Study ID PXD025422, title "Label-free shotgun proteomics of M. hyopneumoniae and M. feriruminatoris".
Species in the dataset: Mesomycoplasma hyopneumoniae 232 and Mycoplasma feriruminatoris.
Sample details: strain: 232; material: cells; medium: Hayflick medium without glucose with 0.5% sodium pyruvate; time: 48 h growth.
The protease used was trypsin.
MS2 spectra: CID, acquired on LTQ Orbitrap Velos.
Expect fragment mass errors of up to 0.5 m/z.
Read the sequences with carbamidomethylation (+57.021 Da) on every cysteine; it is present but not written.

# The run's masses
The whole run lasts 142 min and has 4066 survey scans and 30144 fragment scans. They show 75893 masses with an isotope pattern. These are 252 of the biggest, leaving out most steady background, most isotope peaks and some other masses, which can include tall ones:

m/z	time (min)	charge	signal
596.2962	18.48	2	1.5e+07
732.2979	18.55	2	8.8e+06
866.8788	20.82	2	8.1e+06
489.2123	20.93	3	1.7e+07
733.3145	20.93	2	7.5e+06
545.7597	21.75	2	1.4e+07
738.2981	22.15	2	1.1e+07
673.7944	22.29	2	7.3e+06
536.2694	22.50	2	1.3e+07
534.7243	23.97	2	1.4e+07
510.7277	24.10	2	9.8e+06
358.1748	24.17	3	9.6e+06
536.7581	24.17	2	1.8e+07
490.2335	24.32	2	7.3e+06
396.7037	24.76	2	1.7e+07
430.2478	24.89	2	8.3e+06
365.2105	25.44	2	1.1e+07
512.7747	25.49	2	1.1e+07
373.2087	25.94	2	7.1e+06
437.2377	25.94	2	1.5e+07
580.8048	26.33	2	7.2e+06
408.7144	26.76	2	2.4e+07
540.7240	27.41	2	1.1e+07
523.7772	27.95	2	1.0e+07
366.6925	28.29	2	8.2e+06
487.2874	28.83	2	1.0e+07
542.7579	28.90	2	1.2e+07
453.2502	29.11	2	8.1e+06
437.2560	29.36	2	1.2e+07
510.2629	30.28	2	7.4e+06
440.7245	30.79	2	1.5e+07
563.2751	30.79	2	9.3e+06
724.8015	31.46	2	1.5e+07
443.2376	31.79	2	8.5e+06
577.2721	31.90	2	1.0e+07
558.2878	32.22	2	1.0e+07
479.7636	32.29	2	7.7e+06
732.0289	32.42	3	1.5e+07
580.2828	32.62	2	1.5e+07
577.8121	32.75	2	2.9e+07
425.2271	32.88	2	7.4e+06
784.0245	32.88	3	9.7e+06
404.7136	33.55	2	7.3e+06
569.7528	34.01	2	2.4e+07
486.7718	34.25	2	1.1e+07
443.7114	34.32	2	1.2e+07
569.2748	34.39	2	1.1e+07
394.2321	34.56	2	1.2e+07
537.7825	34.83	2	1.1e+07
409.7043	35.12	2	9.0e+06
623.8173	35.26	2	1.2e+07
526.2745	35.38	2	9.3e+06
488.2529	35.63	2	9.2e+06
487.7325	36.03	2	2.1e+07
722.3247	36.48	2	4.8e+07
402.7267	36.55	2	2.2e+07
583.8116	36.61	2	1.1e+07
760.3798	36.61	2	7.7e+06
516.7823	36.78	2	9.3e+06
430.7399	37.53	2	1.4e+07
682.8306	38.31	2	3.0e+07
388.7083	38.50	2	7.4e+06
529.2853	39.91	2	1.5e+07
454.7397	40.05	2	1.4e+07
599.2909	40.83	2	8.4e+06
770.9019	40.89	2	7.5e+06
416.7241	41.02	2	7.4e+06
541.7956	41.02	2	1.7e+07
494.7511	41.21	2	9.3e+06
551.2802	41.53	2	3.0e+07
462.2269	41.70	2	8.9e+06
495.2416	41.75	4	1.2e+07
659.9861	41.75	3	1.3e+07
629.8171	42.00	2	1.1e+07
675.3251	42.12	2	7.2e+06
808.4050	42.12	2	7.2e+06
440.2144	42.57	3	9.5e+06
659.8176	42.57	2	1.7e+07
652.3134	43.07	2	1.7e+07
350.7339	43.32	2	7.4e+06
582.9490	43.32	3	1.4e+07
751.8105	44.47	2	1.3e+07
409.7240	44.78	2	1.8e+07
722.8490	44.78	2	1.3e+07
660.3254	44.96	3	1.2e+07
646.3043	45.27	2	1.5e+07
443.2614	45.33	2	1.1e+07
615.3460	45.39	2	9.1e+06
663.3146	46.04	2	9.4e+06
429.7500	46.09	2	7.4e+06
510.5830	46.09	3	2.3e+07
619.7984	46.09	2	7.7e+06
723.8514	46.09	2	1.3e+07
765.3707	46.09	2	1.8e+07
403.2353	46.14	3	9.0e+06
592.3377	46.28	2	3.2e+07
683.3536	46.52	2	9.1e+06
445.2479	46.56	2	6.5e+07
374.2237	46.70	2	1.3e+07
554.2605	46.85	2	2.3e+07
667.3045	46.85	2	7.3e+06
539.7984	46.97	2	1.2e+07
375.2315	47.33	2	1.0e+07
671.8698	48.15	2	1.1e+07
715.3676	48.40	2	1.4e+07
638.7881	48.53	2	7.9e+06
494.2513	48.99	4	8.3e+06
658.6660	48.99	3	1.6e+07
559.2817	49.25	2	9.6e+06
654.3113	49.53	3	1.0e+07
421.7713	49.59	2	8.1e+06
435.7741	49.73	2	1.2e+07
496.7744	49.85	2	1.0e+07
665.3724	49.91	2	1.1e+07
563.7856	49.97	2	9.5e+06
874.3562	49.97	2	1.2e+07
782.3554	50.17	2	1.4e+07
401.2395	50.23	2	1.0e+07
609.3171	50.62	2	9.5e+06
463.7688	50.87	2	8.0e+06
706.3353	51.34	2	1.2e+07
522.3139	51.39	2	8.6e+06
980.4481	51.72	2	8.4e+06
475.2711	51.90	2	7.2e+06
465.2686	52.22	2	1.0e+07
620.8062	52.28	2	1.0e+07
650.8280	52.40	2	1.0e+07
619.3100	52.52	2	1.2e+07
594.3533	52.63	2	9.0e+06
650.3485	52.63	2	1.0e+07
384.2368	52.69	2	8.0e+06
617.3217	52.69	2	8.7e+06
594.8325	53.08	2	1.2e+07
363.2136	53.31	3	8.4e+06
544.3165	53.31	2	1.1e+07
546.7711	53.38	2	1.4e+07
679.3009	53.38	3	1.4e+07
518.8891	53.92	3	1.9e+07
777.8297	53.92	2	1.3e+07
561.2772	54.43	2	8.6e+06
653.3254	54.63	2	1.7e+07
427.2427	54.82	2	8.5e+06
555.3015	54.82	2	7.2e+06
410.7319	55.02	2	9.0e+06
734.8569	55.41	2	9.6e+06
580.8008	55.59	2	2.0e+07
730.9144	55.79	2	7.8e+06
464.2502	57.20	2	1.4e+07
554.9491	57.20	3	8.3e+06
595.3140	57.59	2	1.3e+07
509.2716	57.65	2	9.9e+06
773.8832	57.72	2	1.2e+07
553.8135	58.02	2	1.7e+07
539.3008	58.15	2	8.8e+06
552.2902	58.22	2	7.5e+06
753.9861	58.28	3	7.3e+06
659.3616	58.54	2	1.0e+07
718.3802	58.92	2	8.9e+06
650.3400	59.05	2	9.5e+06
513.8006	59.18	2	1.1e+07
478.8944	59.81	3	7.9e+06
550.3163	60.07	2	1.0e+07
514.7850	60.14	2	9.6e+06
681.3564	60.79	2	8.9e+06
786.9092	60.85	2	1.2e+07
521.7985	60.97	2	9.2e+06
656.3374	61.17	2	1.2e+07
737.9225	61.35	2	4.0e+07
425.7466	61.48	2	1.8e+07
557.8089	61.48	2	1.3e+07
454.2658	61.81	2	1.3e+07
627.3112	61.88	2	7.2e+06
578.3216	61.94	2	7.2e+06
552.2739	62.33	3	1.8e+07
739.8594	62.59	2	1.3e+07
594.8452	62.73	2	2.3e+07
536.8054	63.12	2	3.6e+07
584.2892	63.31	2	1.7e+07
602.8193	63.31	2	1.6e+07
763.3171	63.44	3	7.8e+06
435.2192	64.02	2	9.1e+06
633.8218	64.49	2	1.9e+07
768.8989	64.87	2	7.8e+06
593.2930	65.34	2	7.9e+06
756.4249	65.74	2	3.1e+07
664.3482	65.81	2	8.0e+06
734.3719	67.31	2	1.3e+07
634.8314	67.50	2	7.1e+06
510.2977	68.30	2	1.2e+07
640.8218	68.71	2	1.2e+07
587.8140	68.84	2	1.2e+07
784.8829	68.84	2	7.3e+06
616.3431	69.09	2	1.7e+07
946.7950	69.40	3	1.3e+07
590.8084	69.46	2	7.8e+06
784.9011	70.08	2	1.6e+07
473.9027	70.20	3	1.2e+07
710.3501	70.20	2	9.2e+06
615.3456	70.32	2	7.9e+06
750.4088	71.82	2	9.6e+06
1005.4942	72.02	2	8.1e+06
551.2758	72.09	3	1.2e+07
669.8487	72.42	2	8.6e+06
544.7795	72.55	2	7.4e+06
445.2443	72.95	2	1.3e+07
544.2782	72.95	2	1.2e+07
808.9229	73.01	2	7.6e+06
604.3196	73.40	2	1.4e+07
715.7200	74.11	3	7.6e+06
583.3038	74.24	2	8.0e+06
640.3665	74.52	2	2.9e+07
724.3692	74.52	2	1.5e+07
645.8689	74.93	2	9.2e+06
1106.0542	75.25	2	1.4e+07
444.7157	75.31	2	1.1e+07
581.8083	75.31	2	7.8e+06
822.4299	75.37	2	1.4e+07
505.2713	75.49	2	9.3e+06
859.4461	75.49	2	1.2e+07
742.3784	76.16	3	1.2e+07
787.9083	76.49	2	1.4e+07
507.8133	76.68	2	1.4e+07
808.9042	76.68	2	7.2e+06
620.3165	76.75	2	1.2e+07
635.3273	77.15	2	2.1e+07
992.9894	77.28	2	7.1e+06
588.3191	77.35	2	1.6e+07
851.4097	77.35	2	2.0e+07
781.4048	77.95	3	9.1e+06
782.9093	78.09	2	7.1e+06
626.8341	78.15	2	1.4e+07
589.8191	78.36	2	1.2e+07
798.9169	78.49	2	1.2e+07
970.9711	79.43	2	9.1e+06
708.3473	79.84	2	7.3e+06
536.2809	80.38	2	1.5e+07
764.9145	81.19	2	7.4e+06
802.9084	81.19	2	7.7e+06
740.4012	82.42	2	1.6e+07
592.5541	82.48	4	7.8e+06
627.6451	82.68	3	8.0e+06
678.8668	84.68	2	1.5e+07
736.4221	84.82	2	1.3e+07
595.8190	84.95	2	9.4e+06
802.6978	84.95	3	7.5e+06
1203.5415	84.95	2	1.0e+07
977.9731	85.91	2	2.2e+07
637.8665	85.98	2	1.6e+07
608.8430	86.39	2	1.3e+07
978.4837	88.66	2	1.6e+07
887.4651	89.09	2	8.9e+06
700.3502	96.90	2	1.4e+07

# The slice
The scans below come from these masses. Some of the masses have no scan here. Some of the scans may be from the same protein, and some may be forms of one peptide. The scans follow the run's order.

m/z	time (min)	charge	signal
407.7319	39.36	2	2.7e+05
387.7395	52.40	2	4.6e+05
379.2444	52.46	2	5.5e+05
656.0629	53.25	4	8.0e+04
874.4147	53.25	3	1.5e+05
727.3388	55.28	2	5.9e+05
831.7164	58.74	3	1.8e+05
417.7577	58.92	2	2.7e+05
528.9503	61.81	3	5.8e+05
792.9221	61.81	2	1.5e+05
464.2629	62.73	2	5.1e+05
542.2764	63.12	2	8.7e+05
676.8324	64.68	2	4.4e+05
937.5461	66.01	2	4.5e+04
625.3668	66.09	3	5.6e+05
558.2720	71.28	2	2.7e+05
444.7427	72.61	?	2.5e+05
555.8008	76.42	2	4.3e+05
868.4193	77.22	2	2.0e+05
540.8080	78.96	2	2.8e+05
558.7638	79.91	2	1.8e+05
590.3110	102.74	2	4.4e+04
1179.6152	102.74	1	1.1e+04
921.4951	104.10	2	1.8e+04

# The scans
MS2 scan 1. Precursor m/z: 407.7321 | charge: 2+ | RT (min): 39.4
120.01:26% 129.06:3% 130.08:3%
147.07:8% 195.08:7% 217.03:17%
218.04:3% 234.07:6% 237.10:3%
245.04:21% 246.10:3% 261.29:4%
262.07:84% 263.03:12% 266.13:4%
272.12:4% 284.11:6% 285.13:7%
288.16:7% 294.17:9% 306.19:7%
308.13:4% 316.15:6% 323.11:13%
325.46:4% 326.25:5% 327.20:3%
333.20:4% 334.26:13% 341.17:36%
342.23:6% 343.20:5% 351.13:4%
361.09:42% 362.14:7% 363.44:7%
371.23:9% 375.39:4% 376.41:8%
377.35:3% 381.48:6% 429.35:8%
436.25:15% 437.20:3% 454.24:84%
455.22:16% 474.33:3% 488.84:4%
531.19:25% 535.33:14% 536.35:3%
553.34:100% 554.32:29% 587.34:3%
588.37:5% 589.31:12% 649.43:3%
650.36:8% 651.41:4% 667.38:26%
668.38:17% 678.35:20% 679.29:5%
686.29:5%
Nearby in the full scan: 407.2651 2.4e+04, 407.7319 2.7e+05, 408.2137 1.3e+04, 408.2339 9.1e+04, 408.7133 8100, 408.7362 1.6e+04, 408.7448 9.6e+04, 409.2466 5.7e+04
Potential peptides:
1) FNVLGHK 0.99
From: Glycerol-3-phosphate dehydrogenase (glpD, Q5ZZV1, Mesomycoplasma hyopneumoniae)
Annotated peaks: {"y1-H2O": 129.06, "y1-NH3": 130.08, "y1": 147.07, "a2": 234.07, "b2-NH3": 245.04, "b2": 262.07, "y2-H2O": 266.13, "y2": 284.11, "y3-H2O": 323.11, "a3": 333.20, "y6(2+)": 334.26, "y3": 341.17, "b3": 361.09, "b3 M+1": 362.14, "y4-H2O": 436.25, "y4": 454.24, "y4 M+1": 455.22, "b4": 474.33, "b5": 531.19, "y5-H2O": 535.33, "y5": 553.34, "y5 M+1": 554.32, "y6": 667.38}

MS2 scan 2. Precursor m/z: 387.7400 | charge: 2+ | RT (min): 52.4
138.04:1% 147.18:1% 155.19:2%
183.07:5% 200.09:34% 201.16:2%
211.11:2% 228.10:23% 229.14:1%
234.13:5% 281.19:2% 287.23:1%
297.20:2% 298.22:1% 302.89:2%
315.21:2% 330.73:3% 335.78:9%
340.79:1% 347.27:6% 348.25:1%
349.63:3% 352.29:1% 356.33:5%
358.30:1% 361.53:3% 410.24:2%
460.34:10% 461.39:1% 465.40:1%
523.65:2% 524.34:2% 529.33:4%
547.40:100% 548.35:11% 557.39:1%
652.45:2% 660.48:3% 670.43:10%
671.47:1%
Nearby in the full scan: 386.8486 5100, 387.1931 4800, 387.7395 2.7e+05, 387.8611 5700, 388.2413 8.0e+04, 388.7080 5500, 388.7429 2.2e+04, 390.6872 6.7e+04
Potential peptides:
1) NLSILSK 0.99
From: Glycerol-3-phosphate dehydrogenase (glpD, Q5ZZV1, Mesomycoplasma hyopneumoniae)
Annotated peaks: {"a2": 200.09, "b2": 228.10, "y2": 234.13, "y6(2+)": 330.73, "y3": 347.27, "y4": 460.34, "y4 M+1": 461.39, "b5-NH3": 524.34, "y5-H2O": 529.33, "y5": 547.40, "y5 M+1": 548.35, "y6": 660.48}

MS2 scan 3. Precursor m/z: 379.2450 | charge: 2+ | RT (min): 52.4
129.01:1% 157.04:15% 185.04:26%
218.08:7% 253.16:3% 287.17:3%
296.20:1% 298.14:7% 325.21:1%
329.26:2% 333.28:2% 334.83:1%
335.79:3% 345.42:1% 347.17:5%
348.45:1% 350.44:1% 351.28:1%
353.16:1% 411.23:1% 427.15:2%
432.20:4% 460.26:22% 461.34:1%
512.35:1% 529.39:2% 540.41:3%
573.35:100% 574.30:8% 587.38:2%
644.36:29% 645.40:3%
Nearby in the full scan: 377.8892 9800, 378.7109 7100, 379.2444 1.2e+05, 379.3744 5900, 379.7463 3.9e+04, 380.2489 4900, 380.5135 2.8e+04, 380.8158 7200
Potential peptides:
1) IALLEAK 0.99
From: Glycerol-3-phosphate dehydrogenase (glpD, Q5ZZV1, Mesomycoplasma hyopneumoniae)
Annotated peaks: {"a2": 157.04, "b2": 185.04, "y2": 218.08, "y5(2+)": 287.17, "b3": 298.14, "y3": 347.17, "y4": 460.26, "y4 M+1": 461.34, "b5": 540.41, "y5": 573.35, "y5 M+1": 574.30, "y6": 644.36, "y6 M+1": 645.40}

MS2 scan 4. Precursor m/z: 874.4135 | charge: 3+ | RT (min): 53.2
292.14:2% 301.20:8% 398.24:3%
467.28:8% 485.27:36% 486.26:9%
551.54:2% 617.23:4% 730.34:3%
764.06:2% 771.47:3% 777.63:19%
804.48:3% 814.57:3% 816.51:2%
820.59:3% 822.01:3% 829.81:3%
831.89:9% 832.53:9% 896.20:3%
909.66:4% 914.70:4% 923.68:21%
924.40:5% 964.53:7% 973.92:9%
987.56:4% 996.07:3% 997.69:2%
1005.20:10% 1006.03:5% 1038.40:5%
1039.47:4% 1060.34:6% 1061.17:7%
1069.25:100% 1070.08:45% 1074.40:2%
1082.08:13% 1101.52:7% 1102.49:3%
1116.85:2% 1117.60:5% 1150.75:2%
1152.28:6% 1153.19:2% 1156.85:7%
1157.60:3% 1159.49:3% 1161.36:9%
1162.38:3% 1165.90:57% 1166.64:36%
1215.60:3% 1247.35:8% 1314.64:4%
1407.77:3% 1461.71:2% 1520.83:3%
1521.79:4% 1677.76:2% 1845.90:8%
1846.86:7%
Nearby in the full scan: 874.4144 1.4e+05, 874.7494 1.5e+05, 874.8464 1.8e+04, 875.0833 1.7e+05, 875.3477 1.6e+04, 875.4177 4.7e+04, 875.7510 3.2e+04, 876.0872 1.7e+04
Potential peptides:
1) KYPASETTTGNSGIIHCGFDPSPGK 0.99
From: Glycerol-3-phosphate dehydrogenase (glpD, Q5ZZV1, Mesomycoplasma hyopneumoniae)
Annotated peaks: {"b2": 292.14, "y3": 301.20, "y5-H2O": 467.28, "y5": 485.27, "y5 M+1": 486.26, "y7-NH3": 730.34, "y23(3+)": 777.63, "y8": 804.48, "y16(2+)": 822.01, "y24(3+)": 831.89, "b17(2+)": 909.66, "y19(2+)": 973.92, "b20(2+)": 1069.25, "y10": 1101.52, "y10 M+1": 1102.49, "b22(2+)": 1161.36, "y23(2+)": 1165.90, "y24(2+)": 1247.35, "b14": 1407.77, "b15": 1520.83}

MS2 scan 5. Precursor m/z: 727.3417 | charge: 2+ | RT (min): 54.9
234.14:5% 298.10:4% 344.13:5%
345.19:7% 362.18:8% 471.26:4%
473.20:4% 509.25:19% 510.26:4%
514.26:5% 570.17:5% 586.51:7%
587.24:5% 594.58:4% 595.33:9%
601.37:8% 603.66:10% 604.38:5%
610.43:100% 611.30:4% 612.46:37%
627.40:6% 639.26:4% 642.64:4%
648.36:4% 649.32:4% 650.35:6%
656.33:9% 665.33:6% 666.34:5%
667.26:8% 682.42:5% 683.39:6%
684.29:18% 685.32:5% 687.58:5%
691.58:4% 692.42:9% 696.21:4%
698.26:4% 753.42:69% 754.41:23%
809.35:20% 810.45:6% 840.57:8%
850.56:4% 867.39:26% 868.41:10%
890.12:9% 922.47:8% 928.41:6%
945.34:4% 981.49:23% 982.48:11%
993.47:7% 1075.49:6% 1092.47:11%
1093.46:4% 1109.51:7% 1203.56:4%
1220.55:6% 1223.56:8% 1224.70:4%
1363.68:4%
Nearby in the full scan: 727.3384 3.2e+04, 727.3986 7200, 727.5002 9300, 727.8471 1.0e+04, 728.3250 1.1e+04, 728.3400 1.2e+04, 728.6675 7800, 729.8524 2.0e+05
Potential peptides:
1) TENQNNPFFQSK 0.99
From: Glycerol-3-phosphate dehydrogenase (glpD, Q5ZZV1, Mesomycoplasma hyopneumoniae)
Annotated peaks: {"y2": 234.14, "y3-H2O": 344.13, "y3": 362.18, "b4": 473.20, "y4": 509.25, "y4 M+1": 510.26, "b5-NH3": 570.17, "b5": 587.24, "y10(2+)": 612.46, "y5-NH3": 639.26, "y5": 656.33, "b6-H2O": 683.39, "b6-NH3": 684.29, "b6-NH3 M+1": 685.32, "y6": 753.42, "y6 M+1": 754.41, "y7": 867.39, "y7 M+1": 868.41, "b8-NH3": 928.41, "b8": 945.34, "y8": 981.49, "y8 M+1": 982.48, "b9-NH3": 1075.49, "b9": 1092.47, "b9 M+1": 1093.46, "y9": 1109.51, "b10-NH3": 1203.56, "b10": 1220.55, "y10": 1223.56, "y10 M+1": 1224.70}

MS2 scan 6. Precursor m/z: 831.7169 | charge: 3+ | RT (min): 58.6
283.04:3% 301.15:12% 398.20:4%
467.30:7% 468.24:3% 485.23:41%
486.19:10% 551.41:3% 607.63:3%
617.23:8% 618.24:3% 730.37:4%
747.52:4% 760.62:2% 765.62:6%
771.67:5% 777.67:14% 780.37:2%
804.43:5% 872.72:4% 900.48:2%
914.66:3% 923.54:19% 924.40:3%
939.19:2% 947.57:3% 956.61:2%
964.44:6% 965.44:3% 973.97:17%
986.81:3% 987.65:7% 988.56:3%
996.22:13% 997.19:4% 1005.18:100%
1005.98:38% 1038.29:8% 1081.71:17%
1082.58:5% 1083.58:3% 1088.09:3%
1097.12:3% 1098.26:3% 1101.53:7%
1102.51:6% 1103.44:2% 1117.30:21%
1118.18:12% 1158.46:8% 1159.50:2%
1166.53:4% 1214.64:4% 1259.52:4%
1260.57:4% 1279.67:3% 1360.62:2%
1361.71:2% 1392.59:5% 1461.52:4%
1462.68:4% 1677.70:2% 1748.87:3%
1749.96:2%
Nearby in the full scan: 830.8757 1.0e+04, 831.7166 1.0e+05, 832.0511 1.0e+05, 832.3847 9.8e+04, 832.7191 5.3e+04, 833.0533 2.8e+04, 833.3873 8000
Relative to scan 4, the neutral mass is about 128.09 Da lighter. The peaks in common include that scan's y3, y5, y8, y10 and y23(3+). Shifted by that mass, divided by the ion's charge: scan 4's b14 to 1279.67 (b13 here), b15 to 1392.59 (b14 here), b20(2+) to 1005.18 (b19(2+) here), b22(2+) to 1097.12 (b21(2+) here).
Potential peptides:
1) YPASETTTGNSGIIHCGFDPSPGK 0.99
From: Glycerol-3-phosphate dehydrogenase (glpD, Q5ZZV1, Mesomycoplasma hyopneumoniae)
Annotated peaks: {"y3": 301.15, "y5-H2O": 467.30, "y5": 485.23, "y5 M+1": 486.19, "y10(2+)": 551.41, "y7-NH3": 730.37, "y23(3+)": 777.67, "y8": 804.43, "b18(2+)": 947.57, "y9": 964.44, "y9 M+1": 965.44, "b19-H2O(2+)": 996.22, "b19(2+)": 1005.18, "y21(2+)": 1081.71, "b21-H2O(2+)": 1088.09, "b21(2+)": 1097.12, "y10": 1101.53, "y10 M+1": 1102.51, "y22(2+)": 1117.30, "b12": 1166.53, "y11": 1214.64, "b13": 1279.67, "b14": 1392.59}

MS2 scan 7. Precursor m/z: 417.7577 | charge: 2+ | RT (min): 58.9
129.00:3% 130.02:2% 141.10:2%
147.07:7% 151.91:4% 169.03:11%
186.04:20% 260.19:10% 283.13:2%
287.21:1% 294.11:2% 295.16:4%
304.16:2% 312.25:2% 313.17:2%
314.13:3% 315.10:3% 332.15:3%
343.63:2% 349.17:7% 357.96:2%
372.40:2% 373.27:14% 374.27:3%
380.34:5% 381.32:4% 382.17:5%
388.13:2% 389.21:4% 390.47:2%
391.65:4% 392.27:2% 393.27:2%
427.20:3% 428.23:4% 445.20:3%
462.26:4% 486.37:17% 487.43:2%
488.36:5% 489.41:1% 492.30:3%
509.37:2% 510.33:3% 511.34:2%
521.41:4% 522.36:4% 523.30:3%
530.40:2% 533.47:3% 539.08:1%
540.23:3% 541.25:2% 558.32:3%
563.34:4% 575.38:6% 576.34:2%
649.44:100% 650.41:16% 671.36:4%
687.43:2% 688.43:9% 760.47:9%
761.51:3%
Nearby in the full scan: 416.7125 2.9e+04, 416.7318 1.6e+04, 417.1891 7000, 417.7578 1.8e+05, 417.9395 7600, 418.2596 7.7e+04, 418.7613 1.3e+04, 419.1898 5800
Potential peptides:
1) GQYLILK 0.95
From: Glycerol-3-phosphate dehydrogenase (glpD, Q5ZZV1, Mesomycoplasma hyopneumoniae)
Annotated peaks: {"y1": 147.07, "b2-NH3": 169.03, "b2": 186.04, "y2": 260.19, "b3-NH3": 332.15, "b3": 349.17, "y3": 373.27, "y3 M+1": 374.27, "b4-NH3": 445.20, "b4": 462.26, "y4": 486.37, "y4 M+1": 487.43, "b5-NH3": 558.32, "b5": 575.38, "b5 M+1": 576.34, "y5": 649.44, "y5 M+1": 650.41, "b6-NH3": 671.36, "b6": 688.43, "y6-NH3": 760.47, "y6-NH3 M+1": 761.51}

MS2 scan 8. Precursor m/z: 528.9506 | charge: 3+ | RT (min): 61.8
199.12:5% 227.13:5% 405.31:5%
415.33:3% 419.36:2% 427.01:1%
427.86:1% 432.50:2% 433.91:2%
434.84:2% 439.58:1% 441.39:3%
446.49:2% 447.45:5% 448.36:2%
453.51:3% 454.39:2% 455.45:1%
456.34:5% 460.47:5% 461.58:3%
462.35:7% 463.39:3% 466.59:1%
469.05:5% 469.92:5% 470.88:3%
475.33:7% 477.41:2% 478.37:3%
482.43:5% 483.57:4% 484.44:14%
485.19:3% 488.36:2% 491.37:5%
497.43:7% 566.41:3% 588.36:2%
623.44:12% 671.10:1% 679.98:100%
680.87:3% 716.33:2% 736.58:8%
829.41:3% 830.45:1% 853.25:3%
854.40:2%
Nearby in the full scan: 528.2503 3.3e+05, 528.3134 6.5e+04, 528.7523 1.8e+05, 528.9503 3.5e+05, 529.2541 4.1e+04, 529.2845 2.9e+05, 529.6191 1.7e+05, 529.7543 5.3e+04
Potential peptides:
1) IIINAAGHYADEIGK 0.99
From: Glycerol-3-phosphate dehydrogenase (glpD, Q5ZZV1, Mesomycoplasma hyopneumoniae)
Annotated peaks: {"a2": 199.12, "b2": 227.13, "y11(2+)": 566.41, "y12(2+)": 623.44, "y13(2+)": 679.98, "y14(2+)": 736.58}

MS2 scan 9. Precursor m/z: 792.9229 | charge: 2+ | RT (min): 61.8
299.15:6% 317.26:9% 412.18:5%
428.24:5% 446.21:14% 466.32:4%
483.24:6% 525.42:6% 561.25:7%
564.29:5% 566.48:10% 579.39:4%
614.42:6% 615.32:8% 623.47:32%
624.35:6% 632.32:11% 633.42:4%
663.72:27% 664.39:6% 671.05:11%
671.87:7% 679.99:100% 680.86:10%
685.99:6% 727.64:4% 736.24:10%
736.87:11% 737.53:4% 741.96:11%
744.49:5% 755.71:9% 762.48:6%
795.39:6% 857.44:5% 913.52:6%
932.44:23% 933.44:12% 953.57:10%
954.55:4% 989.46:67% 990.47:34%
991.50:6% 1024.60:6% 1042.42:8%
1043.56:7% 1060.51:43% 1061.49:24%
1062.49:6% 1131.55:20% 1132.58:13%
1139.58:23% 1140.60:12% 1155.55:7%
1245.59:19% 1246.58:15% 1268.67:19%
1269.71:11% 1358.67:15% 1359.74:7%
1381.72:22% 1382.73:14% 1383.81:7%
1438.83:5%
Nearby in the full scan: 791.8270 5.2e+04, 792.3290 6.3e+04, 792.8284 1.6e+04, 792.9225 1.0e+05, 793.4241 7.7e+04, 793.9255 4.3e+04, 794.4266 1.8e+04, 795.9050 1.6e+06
The same neutral mass as scan 8, at another charge and at about the same time. Shared peaks include that scan's y11(2+), y12(2+), y13(2+) and y14(2+).
Potential peptides:
1) IIINAAGHYADEIGK 0.99
From: Glycerol-3-phosphate dehydrogenase (glpD, Q5ZZV1, Mesomycoplasma hyopneumoniae)
Annotated peaks: {"y3-H2O": 299.15, "y3": 317.26, "y4-H2O": 428.24, "y4": 446.21, "b5": 525.42, "y5": 561.25, "y11(2+)": 566.48, "b6-NH3": 579.39, "y6-NH3": 615.32, "y12(2+)": 623.47, "y6": 632.32, "y6 M+1": 633.42, "y13-H2O(2+)": 671.05, "y13(2+)": 679.99, "y14(2+)": 736.87, "a8": 762.48, "y7": 795.39, "y8": 932.44, "y8 M+1": 933.44, "b9": 953.57, "b9 M+1": 954.55, "y9": 989.46, "y9 M+1": 990.47, "b10": 1024.60, "y10-H2O": 1042.42, "y10": 1060.51, "y10 M+1": 1061.49, "y11": 1131.55, "y11 M+1": 1132.58, "b11": 1139.58, "b11 M+1": 1140.60, "y12": 1245.59, "y12 M+1": 1246.58, "b12": 1268.67, "b12 M+1": 1269.71, "y13": 1358.67, "y13 M+1": 1359.74, "b13": 1381.72, "b13 M+1": 1382.73, "b14": 1438.83}

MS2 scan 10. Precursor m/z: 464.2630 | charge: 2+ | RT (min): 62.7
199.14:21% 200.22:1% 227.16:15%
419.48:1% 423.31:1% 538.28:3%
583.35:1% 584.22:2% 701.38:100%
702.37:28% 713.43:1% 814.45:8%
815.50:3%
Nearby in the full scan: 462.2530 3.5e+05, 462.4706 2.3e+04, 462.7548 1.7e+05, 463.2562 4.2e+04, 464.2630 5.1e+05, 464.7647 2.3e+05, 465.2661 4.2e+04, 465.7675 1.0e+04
Potential peptides:
1) IIYDLYK 0.99
From: Glycerol-3-phosphate dehydrogenase (glpD, Q5ZZV1, Mesomycoplasma hyopneumoniae)
Annotated peaks: {"a2": 199.14, "b2": 227.16, "y3": 423.31, "y4": 538.28, "y5": 701.38, "y5 M+1": 702.37, "y6": 814.45, "y6 M+1": 815.50}

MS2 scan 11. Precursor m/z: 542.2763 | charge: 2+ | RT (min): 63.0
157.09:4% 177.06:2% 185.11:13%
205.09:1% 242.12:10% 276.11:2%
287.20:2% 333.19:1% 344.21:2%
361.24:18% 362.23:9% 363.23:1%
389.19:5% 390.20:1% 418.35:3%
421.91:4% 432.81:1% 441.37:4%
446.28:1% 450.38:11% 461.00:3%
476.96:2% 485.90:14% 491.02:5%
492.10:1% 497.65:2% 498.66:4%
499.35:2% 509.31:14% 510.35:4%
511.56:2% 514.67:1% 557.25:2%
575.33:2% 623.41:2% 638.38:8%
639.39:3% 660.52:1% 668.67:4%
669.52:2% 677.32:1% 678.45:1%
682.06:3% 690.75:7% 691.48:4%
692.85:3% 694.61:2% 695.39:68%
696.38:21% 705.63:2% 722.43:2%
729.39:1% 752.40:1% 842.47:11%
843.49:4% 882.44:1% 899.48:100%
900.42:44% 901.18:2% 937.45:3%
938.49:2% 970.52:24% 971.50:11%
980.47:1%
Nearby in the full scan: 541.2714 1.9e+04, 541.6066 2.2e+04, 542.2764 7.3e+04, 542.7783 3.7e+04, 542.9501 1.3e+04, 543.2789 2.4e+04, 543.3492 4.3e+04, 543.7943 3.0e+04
Potential peptides:
1) IAGFGEFSQK 0.99
From: Glycerol-3-phosphate dehydrogenase (glpD, Q5ZZV1, Mesomycoplasma hyopneumoniae)
Annotated peaks: {"a2": 157.09, "b2": 185.11, "b3": 242.12, "y3-H2O": 344.21, "a4": 361.24, "y3": 362.23, "y3 M+1": 363.23, "b4": 389.19, "b4 M+1": 390.20, "a5": 418.35, "y7(2+)": 421.91, "b5": 446.28, "y8(2+)": 450.38, "y9(2+)": 485.90, "y4": 509.31, "y4 M+1": 510.35, "b6": 575.33, "y5": 638.38, "y5 M+1": 639.39, "y6": 695.39, "y6 M+1": 696.38, "b7": 722.43, "y7": 842.47, "y7 M+1": 843.49, "y8": 899.48, "y8 M+1": 900.42, "b9": 937.45, "y9": 970.52, "y9 M+1": 971.50}

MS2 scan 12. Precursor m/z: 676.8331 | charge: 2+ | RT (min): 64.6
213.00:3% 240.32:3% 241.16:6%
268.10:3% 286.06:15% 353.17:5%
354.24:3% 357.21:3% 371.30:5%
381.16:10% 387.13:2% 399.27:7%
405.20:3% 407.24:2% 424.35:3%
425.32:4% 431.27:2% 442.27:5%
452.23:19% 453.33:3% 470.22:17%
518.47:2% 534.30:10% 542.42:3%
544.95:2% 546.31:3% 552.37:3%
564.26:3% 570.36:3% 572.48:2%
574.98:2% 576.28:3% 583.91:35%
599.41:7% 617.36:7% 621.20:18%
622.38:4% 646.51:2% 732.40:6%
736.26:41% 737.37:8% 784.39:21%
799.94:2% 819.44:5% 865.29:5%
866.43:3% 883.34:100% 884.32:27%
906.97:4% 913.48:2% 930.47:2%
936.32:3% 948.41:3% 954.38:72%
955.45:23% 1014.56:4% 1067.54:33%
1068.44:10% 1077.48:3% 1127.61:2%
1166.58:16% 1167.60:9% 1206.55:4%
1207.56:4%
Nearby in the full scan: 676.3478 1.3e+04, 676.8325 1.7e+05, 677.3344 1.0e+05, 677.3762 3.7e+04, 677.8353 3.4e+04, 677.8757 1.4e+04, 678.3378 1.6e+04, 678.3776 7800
Potential peptides:
1) SVVLAFDSEEEK 0.99
From: Glycerol-3-phosphate dehydrogenase (glpD, Q5ZZV1, Mesomycoplasma hyopneumoniae)
Annotated peaks: {"b3-H2O": 268.10, "b3": 286.06, "a4": 371.30, "b4-H2O": 381.16, "y3-H2O": 387.13, "b4": 399.27, "y3": 405.20, "b5-H2O": 452.23, "b5-H2O M+1": 453.33, "b5": 470.22, "y4": 534.30, "y10(2+)": 583.91, "b6-H2O": 599.41, "b6": 617.36, "y5": 621.20, "y5 M+1": 622.38, "b7": 732.40, "y6": 736.26, "y6 M+1": 737.37, "b8": 819.44, "y7-H2O": 865.29, "y7-H2O M+1": 866.43, "y7": 883.34, "y7 M+1": 884.32, "b9-H2O": 930.47, "y8-H2O": 936.32, "b9": 948.41, "y8": 954.38, "y8 M+1": 955.45, "y9": 1067.54, "y9 M+1": 1068.44, "b10": 1077.48, "y10": 1166.58, "y10 M+1": 1167.60, "b11": 1206.55}

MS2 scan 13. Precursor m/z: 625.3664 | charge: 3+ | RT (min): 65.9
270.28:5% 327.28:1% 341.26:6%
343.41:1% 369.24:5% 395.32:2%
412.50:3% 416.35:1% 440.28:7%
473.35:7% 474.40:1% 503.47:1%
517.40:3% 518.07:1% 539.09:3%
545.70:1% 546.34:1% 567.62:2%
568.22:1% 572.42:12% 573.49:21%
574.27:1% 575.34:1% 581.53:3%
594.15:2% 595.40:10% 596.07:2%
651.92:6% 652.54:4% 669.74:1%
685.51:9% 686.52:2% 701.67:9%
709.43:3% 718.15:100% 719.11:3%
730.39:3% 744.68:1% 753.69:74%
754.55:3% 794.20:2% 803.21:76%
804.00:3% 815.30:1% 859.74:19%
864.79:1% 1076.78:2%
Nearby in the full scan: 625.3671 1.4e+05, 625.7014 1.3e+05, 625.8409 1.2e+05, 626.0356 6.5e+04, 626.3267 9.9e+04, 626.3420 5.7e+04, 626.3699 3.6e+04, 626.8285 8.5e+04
Potential peptides:
1) GVIVAPRPDGNILVGPTAK 0.99
From: Glycerol-3-phosphate dehydrogenase (glpD, Q5ZZV1, Mesomycoplasma hyopneumoniae)
Annotated peaks: {"b3": 270.28, "b4": 369.24, "b5": 440.28, "y5": 473.35, "y5 M+1": 474.40, "b11(2+)": 539.09, "y6": 572.42, "y17(3+)": 573.49, "b12(2+)": 595.40, "b13(2+)": 651.92, "y7": 685.51, "y7 M+1": 686.52, "b14(2+)": 701.67, "y14(2+)": 718.15, "y15(2+)": 753.69, "y16-H2O(2+)": 794.20, "y16(2+)": 803.21, "y17(2+)": 859.74}

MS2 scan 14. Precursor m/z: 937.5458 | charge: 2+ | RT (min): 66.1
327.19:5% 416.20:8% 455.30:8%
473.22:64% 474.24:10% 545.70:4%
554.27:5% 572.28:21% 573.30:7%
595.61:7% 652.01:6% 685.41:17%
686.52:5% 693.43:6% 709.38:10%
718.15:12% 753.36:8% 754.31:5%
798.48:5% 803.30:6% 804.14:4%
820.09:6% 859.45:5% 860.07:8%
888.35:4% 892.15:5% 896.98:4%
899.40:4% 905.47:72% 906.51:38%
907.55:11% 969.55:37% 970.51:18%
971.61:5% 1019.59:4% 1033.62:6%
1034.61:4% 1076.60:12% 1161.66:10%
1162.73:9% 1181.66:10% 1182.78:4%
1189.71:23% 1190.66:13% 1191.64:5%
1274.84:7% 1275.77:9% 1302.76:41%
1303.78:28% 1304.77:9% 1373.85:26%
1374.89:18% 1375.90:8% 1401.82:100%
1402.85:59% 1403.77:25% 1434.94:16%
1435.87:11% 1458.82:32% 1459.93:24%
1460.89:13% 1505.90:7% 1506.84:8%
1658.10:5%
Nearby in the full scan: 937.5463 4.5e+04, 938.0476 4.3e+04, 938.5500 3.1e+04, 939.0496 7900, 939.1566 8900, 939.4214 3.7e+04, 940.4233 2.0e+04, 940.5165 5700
Same neutral mass as scan 13, at another charge and at about the same time. Recurring here: scan 13's b13(2+), y5, y6, y7, y14(2+), y15(2+) and y17(2+).
Potential peptides:
1) GVIVAPRPDGNILVGPTAK 0.99
From: Glycerol-3-phosphate dehydrogenase (glpD, Q5ZZV1, Mesomycoplasma hyopneumoniae)
Annotated peaks: {"y4": 416.20, "y5-H2O": 455.30, "y5": 473.22, "y5 M+1": 474.24, "y6-H2O": 554.27, "y6": 572.28, "y6 M+1": 573.30, "b13(2+)": 652.01, "y7": 685.41, "y7 M+1": 686.52, "b7": 693.43, "y14(2+)": 718.15, "y15(2+)": 753.36, "y8": 798.48, "y17(2+)": 859.45, "b9-NH3": 888.35, "b9": 905.47, "b9 M+1": 906.51, "y10": 969.55, "y10 M+1": 970.51, "b11": 1076.60, "a12": 1161.66, "y12": 1181.66, "y12 M+1": 1182.78, "b12": 1189.71, "b12 M+1": 1190.66, "a13": 1274.84, "b13": 1302.76, "b13 M+1": 1303.78, "a14": 1373.85, "b14": 1401.82, "b14 M+1": 1402.85, "y14": 1434.94, "y14 M+1": 1435.87, "b15": 1458.82, "b15 M+1": 1459.93, "y15": 1505.90, "y15 M+1": 1506.84}

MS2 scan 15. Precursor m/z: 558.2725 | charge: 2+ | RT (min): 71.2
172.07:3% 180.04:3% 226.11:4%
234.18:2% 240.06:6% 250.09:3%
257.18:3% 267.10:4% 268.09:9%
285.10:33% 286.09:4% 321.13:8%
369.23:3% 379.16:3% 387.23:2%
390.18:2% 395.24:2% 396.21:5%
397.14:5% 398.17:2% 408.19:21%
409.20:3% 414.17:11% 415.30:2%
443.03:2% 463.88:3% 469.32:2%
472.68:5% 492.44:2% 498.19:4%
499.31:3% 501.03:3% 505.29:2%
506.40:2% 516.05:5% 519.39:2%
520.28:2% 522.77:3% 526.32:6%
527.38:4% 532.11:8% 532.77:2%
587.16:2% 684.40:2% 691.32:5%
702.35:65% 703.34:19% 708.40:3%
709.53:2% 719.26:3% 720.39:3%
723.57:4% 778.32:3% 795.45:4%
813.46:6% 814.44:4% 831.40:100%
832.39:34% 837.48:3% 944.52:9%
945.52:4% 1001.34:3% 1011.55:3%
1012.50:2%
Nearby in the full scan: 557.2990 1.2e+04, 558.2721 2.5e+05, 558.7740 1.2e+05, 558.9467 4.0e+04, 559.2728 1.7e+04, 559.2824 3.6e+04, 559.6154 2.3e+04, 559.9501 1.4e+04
Potential peptides:
1) NGLEFFSSSK 0.99
From: Glycerol-3-phosphate dehydrogenase (glpD, Q5ZZV1, Mesomycoplasma hyopneumoniae)
Annotated peaks: {"b2": 172.07, "y2": 234.18, "a3": 257.18, "b3-H2O": 267.10, "b3-NH3": 268.09, "b3": 285.10, "y3": 321.13, "y4-H2O": 390.18, "b4-H2O": 396.21, "y4": 408.19, "y4 M+1": 409.20, "b4": 414.17, "b4 M+1": 415.30, "y6-H2O": 684.40, "b6-NH3": 691.32, "y6": 702.35, "y6 M+1": 703.34, "b6": 708.40, "b7-NH3": 778.32, "b7": 795.45, "y7-H2O": 813.46, "y7": 831.40, "y7 M+1": 832.39, "y8": 944.52, "y8 M+1": 945.52}

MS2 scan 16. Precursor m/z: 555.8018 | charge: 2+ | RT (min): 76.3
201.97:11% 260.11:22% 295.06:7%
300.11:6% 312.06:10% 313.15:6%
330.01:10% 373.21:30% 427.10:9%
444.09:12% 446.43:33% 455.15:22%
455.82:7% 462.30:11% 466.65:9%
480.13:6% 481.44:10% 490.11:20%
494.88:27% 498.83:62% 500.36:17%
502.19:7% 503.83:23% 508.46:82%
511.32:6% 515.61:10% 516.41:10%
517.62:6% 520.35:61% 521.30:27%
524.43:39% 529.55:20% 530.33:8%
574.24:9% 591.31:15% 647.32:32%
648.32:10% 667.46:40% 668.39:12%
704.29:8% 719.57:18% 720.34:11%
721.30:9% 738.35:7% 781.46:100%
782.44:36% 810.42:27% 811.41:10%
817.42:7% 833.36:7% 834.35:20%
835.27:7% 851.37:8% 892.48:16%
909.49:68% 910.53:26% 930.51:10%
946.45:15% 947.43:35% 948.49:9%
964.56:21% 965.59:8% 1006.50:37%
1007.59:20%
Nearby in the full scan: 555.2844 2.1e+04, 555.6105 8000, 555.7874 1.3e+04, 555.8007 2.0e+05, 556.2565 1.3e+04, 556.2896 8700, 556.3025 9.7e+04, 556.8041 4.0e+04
Potential peptides:
1) NSQNFFLIK 0.99
From: Glycerol-3-phosphate dehydrogenase (glpD, Q5ZZV1, Mesomycoplasma hyopneumoniae)
Annotated peaks: {"b2": 201.97, "y2": 260.11, "b3-H2O": 312.06, "b3": 330.01, "y3": 373.21, "b4-NH3": 427.10, "b4": 444.09, "y8(2+)": 498.83, "y4": 520.35, "y4 M+1": 521.30, "b5-NH3": 574.24, "b5": 591.31, "y5": 667.46, "y5 M+1": 668.39, "b6": 738.35, "y6": 781.46, "y6 M+1": 782.44, "b7-H2O": 833.36, "b7-NH3": 834.35, "b7-NH3 M+1": 835.27, "b7": 851.37, "y7-NH3": 892.48, "y7": 909.49, "y7 M+1": 910.53, "b8-H2O": 946.45, "b8-NH3": 947.43, "b8-NH3 M+1": 948.49, "b8": 964.56, "b8 M+1": 965.59}

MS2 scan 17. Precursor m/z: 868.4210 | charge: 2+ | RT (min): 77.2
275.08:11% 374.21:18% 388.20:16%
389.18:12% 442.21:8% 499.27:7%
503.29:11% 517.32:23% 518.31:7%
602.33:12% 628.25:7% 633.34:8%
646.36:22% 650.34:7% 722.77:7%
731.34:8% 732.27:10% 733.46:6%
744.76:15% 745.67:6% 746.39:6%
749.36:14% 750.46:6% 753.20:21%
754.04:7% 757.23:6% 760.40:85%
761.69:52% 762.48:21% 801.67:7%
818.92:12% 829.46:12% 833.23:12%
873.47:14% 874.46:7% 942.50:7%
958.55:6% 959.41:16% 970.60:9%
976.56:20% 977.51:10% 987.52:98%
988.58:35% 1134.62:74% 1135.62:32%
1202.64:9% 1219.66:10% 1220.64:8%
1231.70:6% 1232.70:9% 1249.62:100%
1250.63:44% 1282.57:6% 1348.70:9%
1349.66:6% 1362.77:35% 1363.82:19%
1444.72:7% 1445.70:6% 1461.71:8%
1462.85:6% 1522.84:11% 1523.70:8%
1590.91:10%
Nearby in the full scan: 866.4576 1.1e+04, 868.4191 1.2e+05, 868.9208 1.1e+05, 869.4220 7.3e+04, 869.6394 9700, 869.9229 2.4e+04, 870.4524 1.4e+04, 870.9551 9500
Potential peptides:
1) VNCLDFNLNEEIQK 0.99
From: Glycerol-3-phosphate dehydrogenase (glpD, Q5ZZV1, Mesomycoplasma hyopneumoniae)
Annotated peaks: {"y2": 275.08, "b3": 374.21, "y3": 388.20, "y4-H2O": 499.27, "y4": 517.32, "y4 M+1": 518.31, "b5": 602.33, "y5": 646.36, "b6-H2O": 731.34, "b6-NH3": 732.27, "b6-NH3 M+1": 733.46, "b6": 749.36, "b6 M+1": 750.46, "y6": 760.40, "y12(2+)": 761.69, "y13(2+)": 818.92, "y7": 873.47, "y7 M+1": 874.46, "b8-H2O": 958.55, "b8-NH3": 959.41, "y8-NH3": 970.60, "b8": 976.56, "b8 M+1": 977.51, "y8": 987.52, "y8 M+1": 988.58, "y9": 1134.62, "y9 M+1": 1135.62, "b10": 1219.66, "b10 M+1": 1220.64, "y10-H2O": 1231.70, "y10-NH3": 1232.70, "y10": 1249.62, "y10 M+1": 1250.63, "b11": 1348.70, "b11 M+1": 1349.66, "y11": 1362.77, "y11 M+1": 1363.82, "b12-NH3": 1444.72, "b12-NH3 M+1": 1445.70, "b12": 1461.71, "b12 M+1": 1462.85, "y12": 1522.84, "y12 M+1": 1523.70}

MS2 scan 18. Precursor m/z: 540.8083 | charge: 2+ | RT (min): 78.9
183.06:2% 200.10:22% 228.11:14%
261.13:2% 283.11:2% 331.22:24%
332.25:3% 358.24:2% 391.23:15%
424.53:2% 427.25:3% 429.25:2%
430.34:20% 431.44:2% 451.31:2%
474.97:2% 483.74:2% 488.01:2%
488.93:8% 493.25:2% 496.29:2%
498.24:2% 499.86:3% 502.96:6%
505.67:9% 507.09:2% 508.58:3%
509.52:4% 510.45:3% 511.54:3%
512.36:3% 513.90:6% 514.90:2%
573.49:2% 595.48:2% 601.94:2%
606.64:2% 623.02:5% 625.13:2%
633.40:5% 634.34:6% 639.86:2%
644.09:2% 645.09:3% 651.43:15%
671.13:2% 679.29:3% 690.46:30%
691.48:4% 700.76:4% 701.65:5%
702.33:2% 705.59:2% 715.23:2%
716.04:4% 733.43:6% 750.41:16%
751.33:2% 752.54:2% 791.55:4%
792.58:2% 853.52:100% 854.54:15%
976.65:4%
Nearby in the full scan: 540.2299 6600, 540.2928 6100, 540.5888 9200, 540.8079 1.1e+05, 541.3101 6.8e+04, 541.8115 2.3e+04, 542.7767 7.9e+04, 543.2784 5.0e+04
Potential peptides:
1) NIYFLVPSK 0.99
From: Glycerol-3-phosphate dehydrogenase (glpD, Q5ZZV1, Mesomycoplasma hyopneumoniae)
Annotated peaks: {"a2": 200.10, "b2": 228.11, "y3": 331.22, "b3": 391.23, "y7(2+)": 427.25, "y4": 430.34, "y4 M+1": 431.44, "b5-H2O": 633.40, "b5-NH3": 634.34, "b5": 651.43, "y6": 690.46, "y6 M+1": 691.48, "b6-NH3": 733.43, "b6": 750.41, "b6 M+1": 751.33, "y7": 853.52, "y7 M+1": 854.54}

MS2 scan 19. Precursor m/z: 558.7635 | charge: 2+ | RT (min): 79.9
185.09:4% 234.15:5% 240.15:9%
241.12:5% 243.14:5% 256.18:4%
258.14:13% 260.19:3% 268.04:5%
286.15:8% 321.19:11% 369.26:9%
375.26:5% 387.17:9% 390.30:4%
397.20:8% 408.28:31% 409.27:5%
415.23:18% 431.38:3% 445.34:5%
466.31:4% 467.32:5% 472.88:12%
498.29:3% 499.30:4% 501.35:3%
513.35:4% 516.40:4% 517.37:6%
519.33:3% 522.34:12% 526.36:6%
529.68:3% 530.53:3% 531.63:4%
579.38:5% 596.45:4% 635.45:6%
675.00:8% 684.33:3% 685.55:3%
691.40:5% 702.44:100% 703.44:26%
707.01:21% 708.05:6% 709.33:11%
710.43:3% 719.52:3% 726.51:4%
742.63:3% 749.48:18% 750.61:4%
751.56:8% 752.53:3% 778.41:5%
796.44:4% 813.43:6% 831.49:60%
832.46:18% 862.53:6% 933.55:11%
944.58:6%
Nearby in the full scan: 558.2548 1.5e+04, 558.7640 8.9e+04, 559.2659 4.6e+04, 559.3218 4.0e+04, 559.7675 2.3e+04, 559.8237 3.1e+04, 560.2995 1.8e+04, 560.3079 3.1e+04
Against scan 15, this peptide measures about 0.98 Da heavier. Shared peaks include scan 15's y2, y3, y4, y6, y7 and y8.
Potential peptides:
1) N[+0.9840]GLEFFSSSK 0.99
From: Glycerol-3-phosphate dehydrogenase (glpD, Q5ZZV1, Mesomycoplasma hyopneumoniae)
Annotated peaks: {"y2": 234.15, "a3": 258.14, "b3": 286.15, "y3": 321.19, "a4": 387.17, "y4-H2O": 390.30, "b4-H2O": 397.20, "y4": 408.28, "y4 M+1": 409.27, "b4": 415.23, "y8(2+)": 472.88, "y9(2+)": 501.35, "y6-H2O": 684.33, "b6-H2O": 691.40, "y6": 702.44, "y6 M+1": 703.44, "b6": 709.33, "b6 M+1": 710.43, "b7-H2O": 778.41, "b7": 796.44, "y7-H2O": 813.43, "y7": 831.49, "y7 M+1": 832.46, "y8": 944.58}

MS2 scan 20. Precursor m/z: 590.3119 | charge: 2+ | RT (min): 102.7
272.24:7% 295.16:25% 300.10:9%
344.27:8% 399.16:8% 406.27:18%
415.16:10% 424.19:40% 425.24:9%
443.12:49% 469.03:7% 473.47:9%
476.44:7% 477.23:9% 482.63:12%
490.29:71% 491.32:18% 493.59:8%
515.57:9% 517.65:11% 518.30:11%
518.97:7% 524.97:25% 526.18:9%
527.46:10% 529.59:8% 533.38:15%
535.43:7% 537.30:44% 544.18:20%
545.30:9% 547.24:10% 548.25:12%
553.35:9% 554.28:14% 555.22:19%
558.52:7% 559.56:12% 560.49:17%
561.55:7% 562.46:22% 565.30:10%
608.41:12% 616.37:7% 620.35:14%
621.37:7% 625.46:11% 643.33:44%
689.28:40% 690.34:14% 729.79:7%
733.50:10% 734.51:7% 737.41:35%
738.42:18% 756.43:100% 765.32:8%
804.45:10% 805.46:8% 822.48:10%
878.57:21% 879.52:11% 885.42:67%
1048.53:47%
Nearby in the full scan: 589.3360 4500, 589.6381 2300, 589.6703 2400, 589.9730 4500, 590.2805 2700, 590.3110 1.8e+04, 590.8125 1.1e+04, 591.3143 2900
Potential peptides:
1) TELVEAIEYI 0.99
From: Glycerol-3-phosphate dehydrogenase (glpD, Q5ZZV1, Mesomycoplasma hyopneumoniae)
Annotated peaks: {"y2": 295.16, "b3": 344.27, "a4": 415.16, "y3": 424.19, "b4": 443.12, "y4": 537.30, "b5-H2O": 554.28, "y5": 608.41, "b6": 643.33, "y6": 737.41, "b7": 756.43, "b8": 885.42, "b9": 1048.53}

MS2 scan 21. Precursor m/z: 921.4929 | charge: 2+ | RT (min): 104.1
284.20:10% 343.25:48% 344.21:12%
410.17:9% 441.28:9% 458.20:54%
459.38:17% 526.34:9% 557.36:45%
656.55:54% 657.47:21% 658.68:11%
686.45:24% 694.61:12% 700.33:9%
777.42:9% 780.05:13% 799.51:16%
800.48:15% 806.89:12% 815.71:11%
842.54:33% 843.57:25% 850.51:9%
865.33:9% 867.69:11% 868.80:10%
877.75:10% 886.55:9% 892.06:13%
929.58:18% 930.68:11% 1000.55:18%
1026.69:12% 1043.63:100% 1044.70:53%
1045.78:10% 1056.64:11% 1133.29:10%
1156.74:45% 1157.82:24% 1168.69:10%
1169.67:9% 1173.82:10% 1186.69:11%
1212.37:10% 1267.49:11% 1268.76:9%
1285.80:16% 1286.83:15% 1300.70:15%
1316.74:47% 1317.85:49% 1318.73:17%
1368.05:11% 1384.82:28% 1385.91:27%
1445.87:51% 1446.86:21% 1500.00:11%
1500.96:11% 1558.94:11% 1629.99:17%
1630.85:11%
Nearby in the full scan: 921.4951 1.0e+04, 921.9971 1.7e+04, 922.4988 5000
Potential peptides:
1) VLALECLNSWVVDPVK 0.99
From: Glycerol-3-phosphate dehydrogenase (glpD, Q5ZZV1, Mesomycoplasma hyopneumoniae)
Annotated peaks: {"b3": 284.20, "y3": 343.25, "y4-NH3": 441.28, "y4": 458.20, "y4 M+1": 459.38, "b5": 526.34, "y5": 557.36, "y6": 656.55, "y6 M+1": 657.47, "b6": 686.45, "y13(2+)": 780.05, "b7": 799.51, "y14(2+)": 815.71, "y7": 842.54, "y8": 929.58, "y8 M+1": 930.68, "b9": 1000.55, "y9": 1043.63, "y9 M+1": 1044.70, "y10": 1156.74, "y10 M+1": 1157.82, "b10-H2O": 1168.69, "b10": 1186.69, "b11-NH3": 1268.76, "b11": 1285.80, "b11 M+1": 1286.83, "y11": 1316.74, "y11 M+1": 1317.85, "b12": 1384.82, "b12 M+1": 1385.91, "y12": 1445.87, "y12 M+1": 1446.86, "y13": 1558.94, "y14": 1629.99, "y14 M+1": 1630.85}

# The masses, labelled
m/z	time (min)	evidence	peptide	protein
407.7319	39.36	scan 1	FNVLGHK	glpD
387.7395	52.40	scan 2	NLSILSK	glpD
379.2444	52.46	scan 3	IALLEAK	glpD
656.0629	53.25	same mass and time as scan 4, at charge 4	KYPASETTTGNSGIIHCGFDPSPGK	glpD
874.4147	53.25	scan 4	KYPASETTTGNSGIIHCGFDPSPGK	glpD
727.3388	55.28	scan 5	TENQNNPFFQSK	glpD
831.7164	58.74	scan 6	YPASETTTGNSGIIHCGFDPSPGK	glpD
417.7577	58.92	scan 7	GQYLILK	glpD
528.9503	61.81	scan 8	IIINAAGHYADEIGK	glpD
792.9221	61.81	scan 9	IIINAAGHYADEIGK	glpD
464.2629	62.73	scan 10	IIYDLYK	glpD
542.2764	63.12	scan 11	IAGFGEFSQK	glpD
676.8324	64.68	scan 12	SVVLAFDSEEEK	glpD
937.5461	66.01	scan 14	GVIVAPRPDGNILVGPTAK	glpD
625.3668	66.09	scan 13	GVIVAPRPDGNILVGPTAK	glpD
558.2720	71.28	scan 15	NGLEFFSSSK	glpD
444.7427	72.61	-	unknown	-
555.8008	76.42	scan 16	NSQNFFLIK	glpD
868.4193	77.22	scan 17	VNCLDFNLNEEIQK	glpD
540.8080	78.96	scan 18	NIYFLVPSK	glpD
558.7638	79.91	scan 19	N[+0.9840]GLEFFSSSK	glpD
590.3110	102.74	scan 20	TELVEAIEYI	glpD
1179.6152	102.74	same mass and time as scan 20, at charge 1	TELVEAIEYI	glpD
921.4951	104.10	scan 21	VLALECLNSWVVDPVK	glpD

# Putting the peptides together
- Scans 1, 2, 3, 4, 5, 6, 7, 8, 9, 10, 11, 12, 13, 14, 15, 16, 17, 18, 19, 20 and 21: 18 peptides of Glycerol-3-phosphate dehydrogenase (glpD, Q5ZZV1, Mesomycoplasma hyopneumoniae). These scans cover residues 34-65, 70-76, 95-113, 124-130, 145-160, 172-181, 188-233, 237-243, 250-258, 262-280, 288-301 and 378-387 of its 387 residues.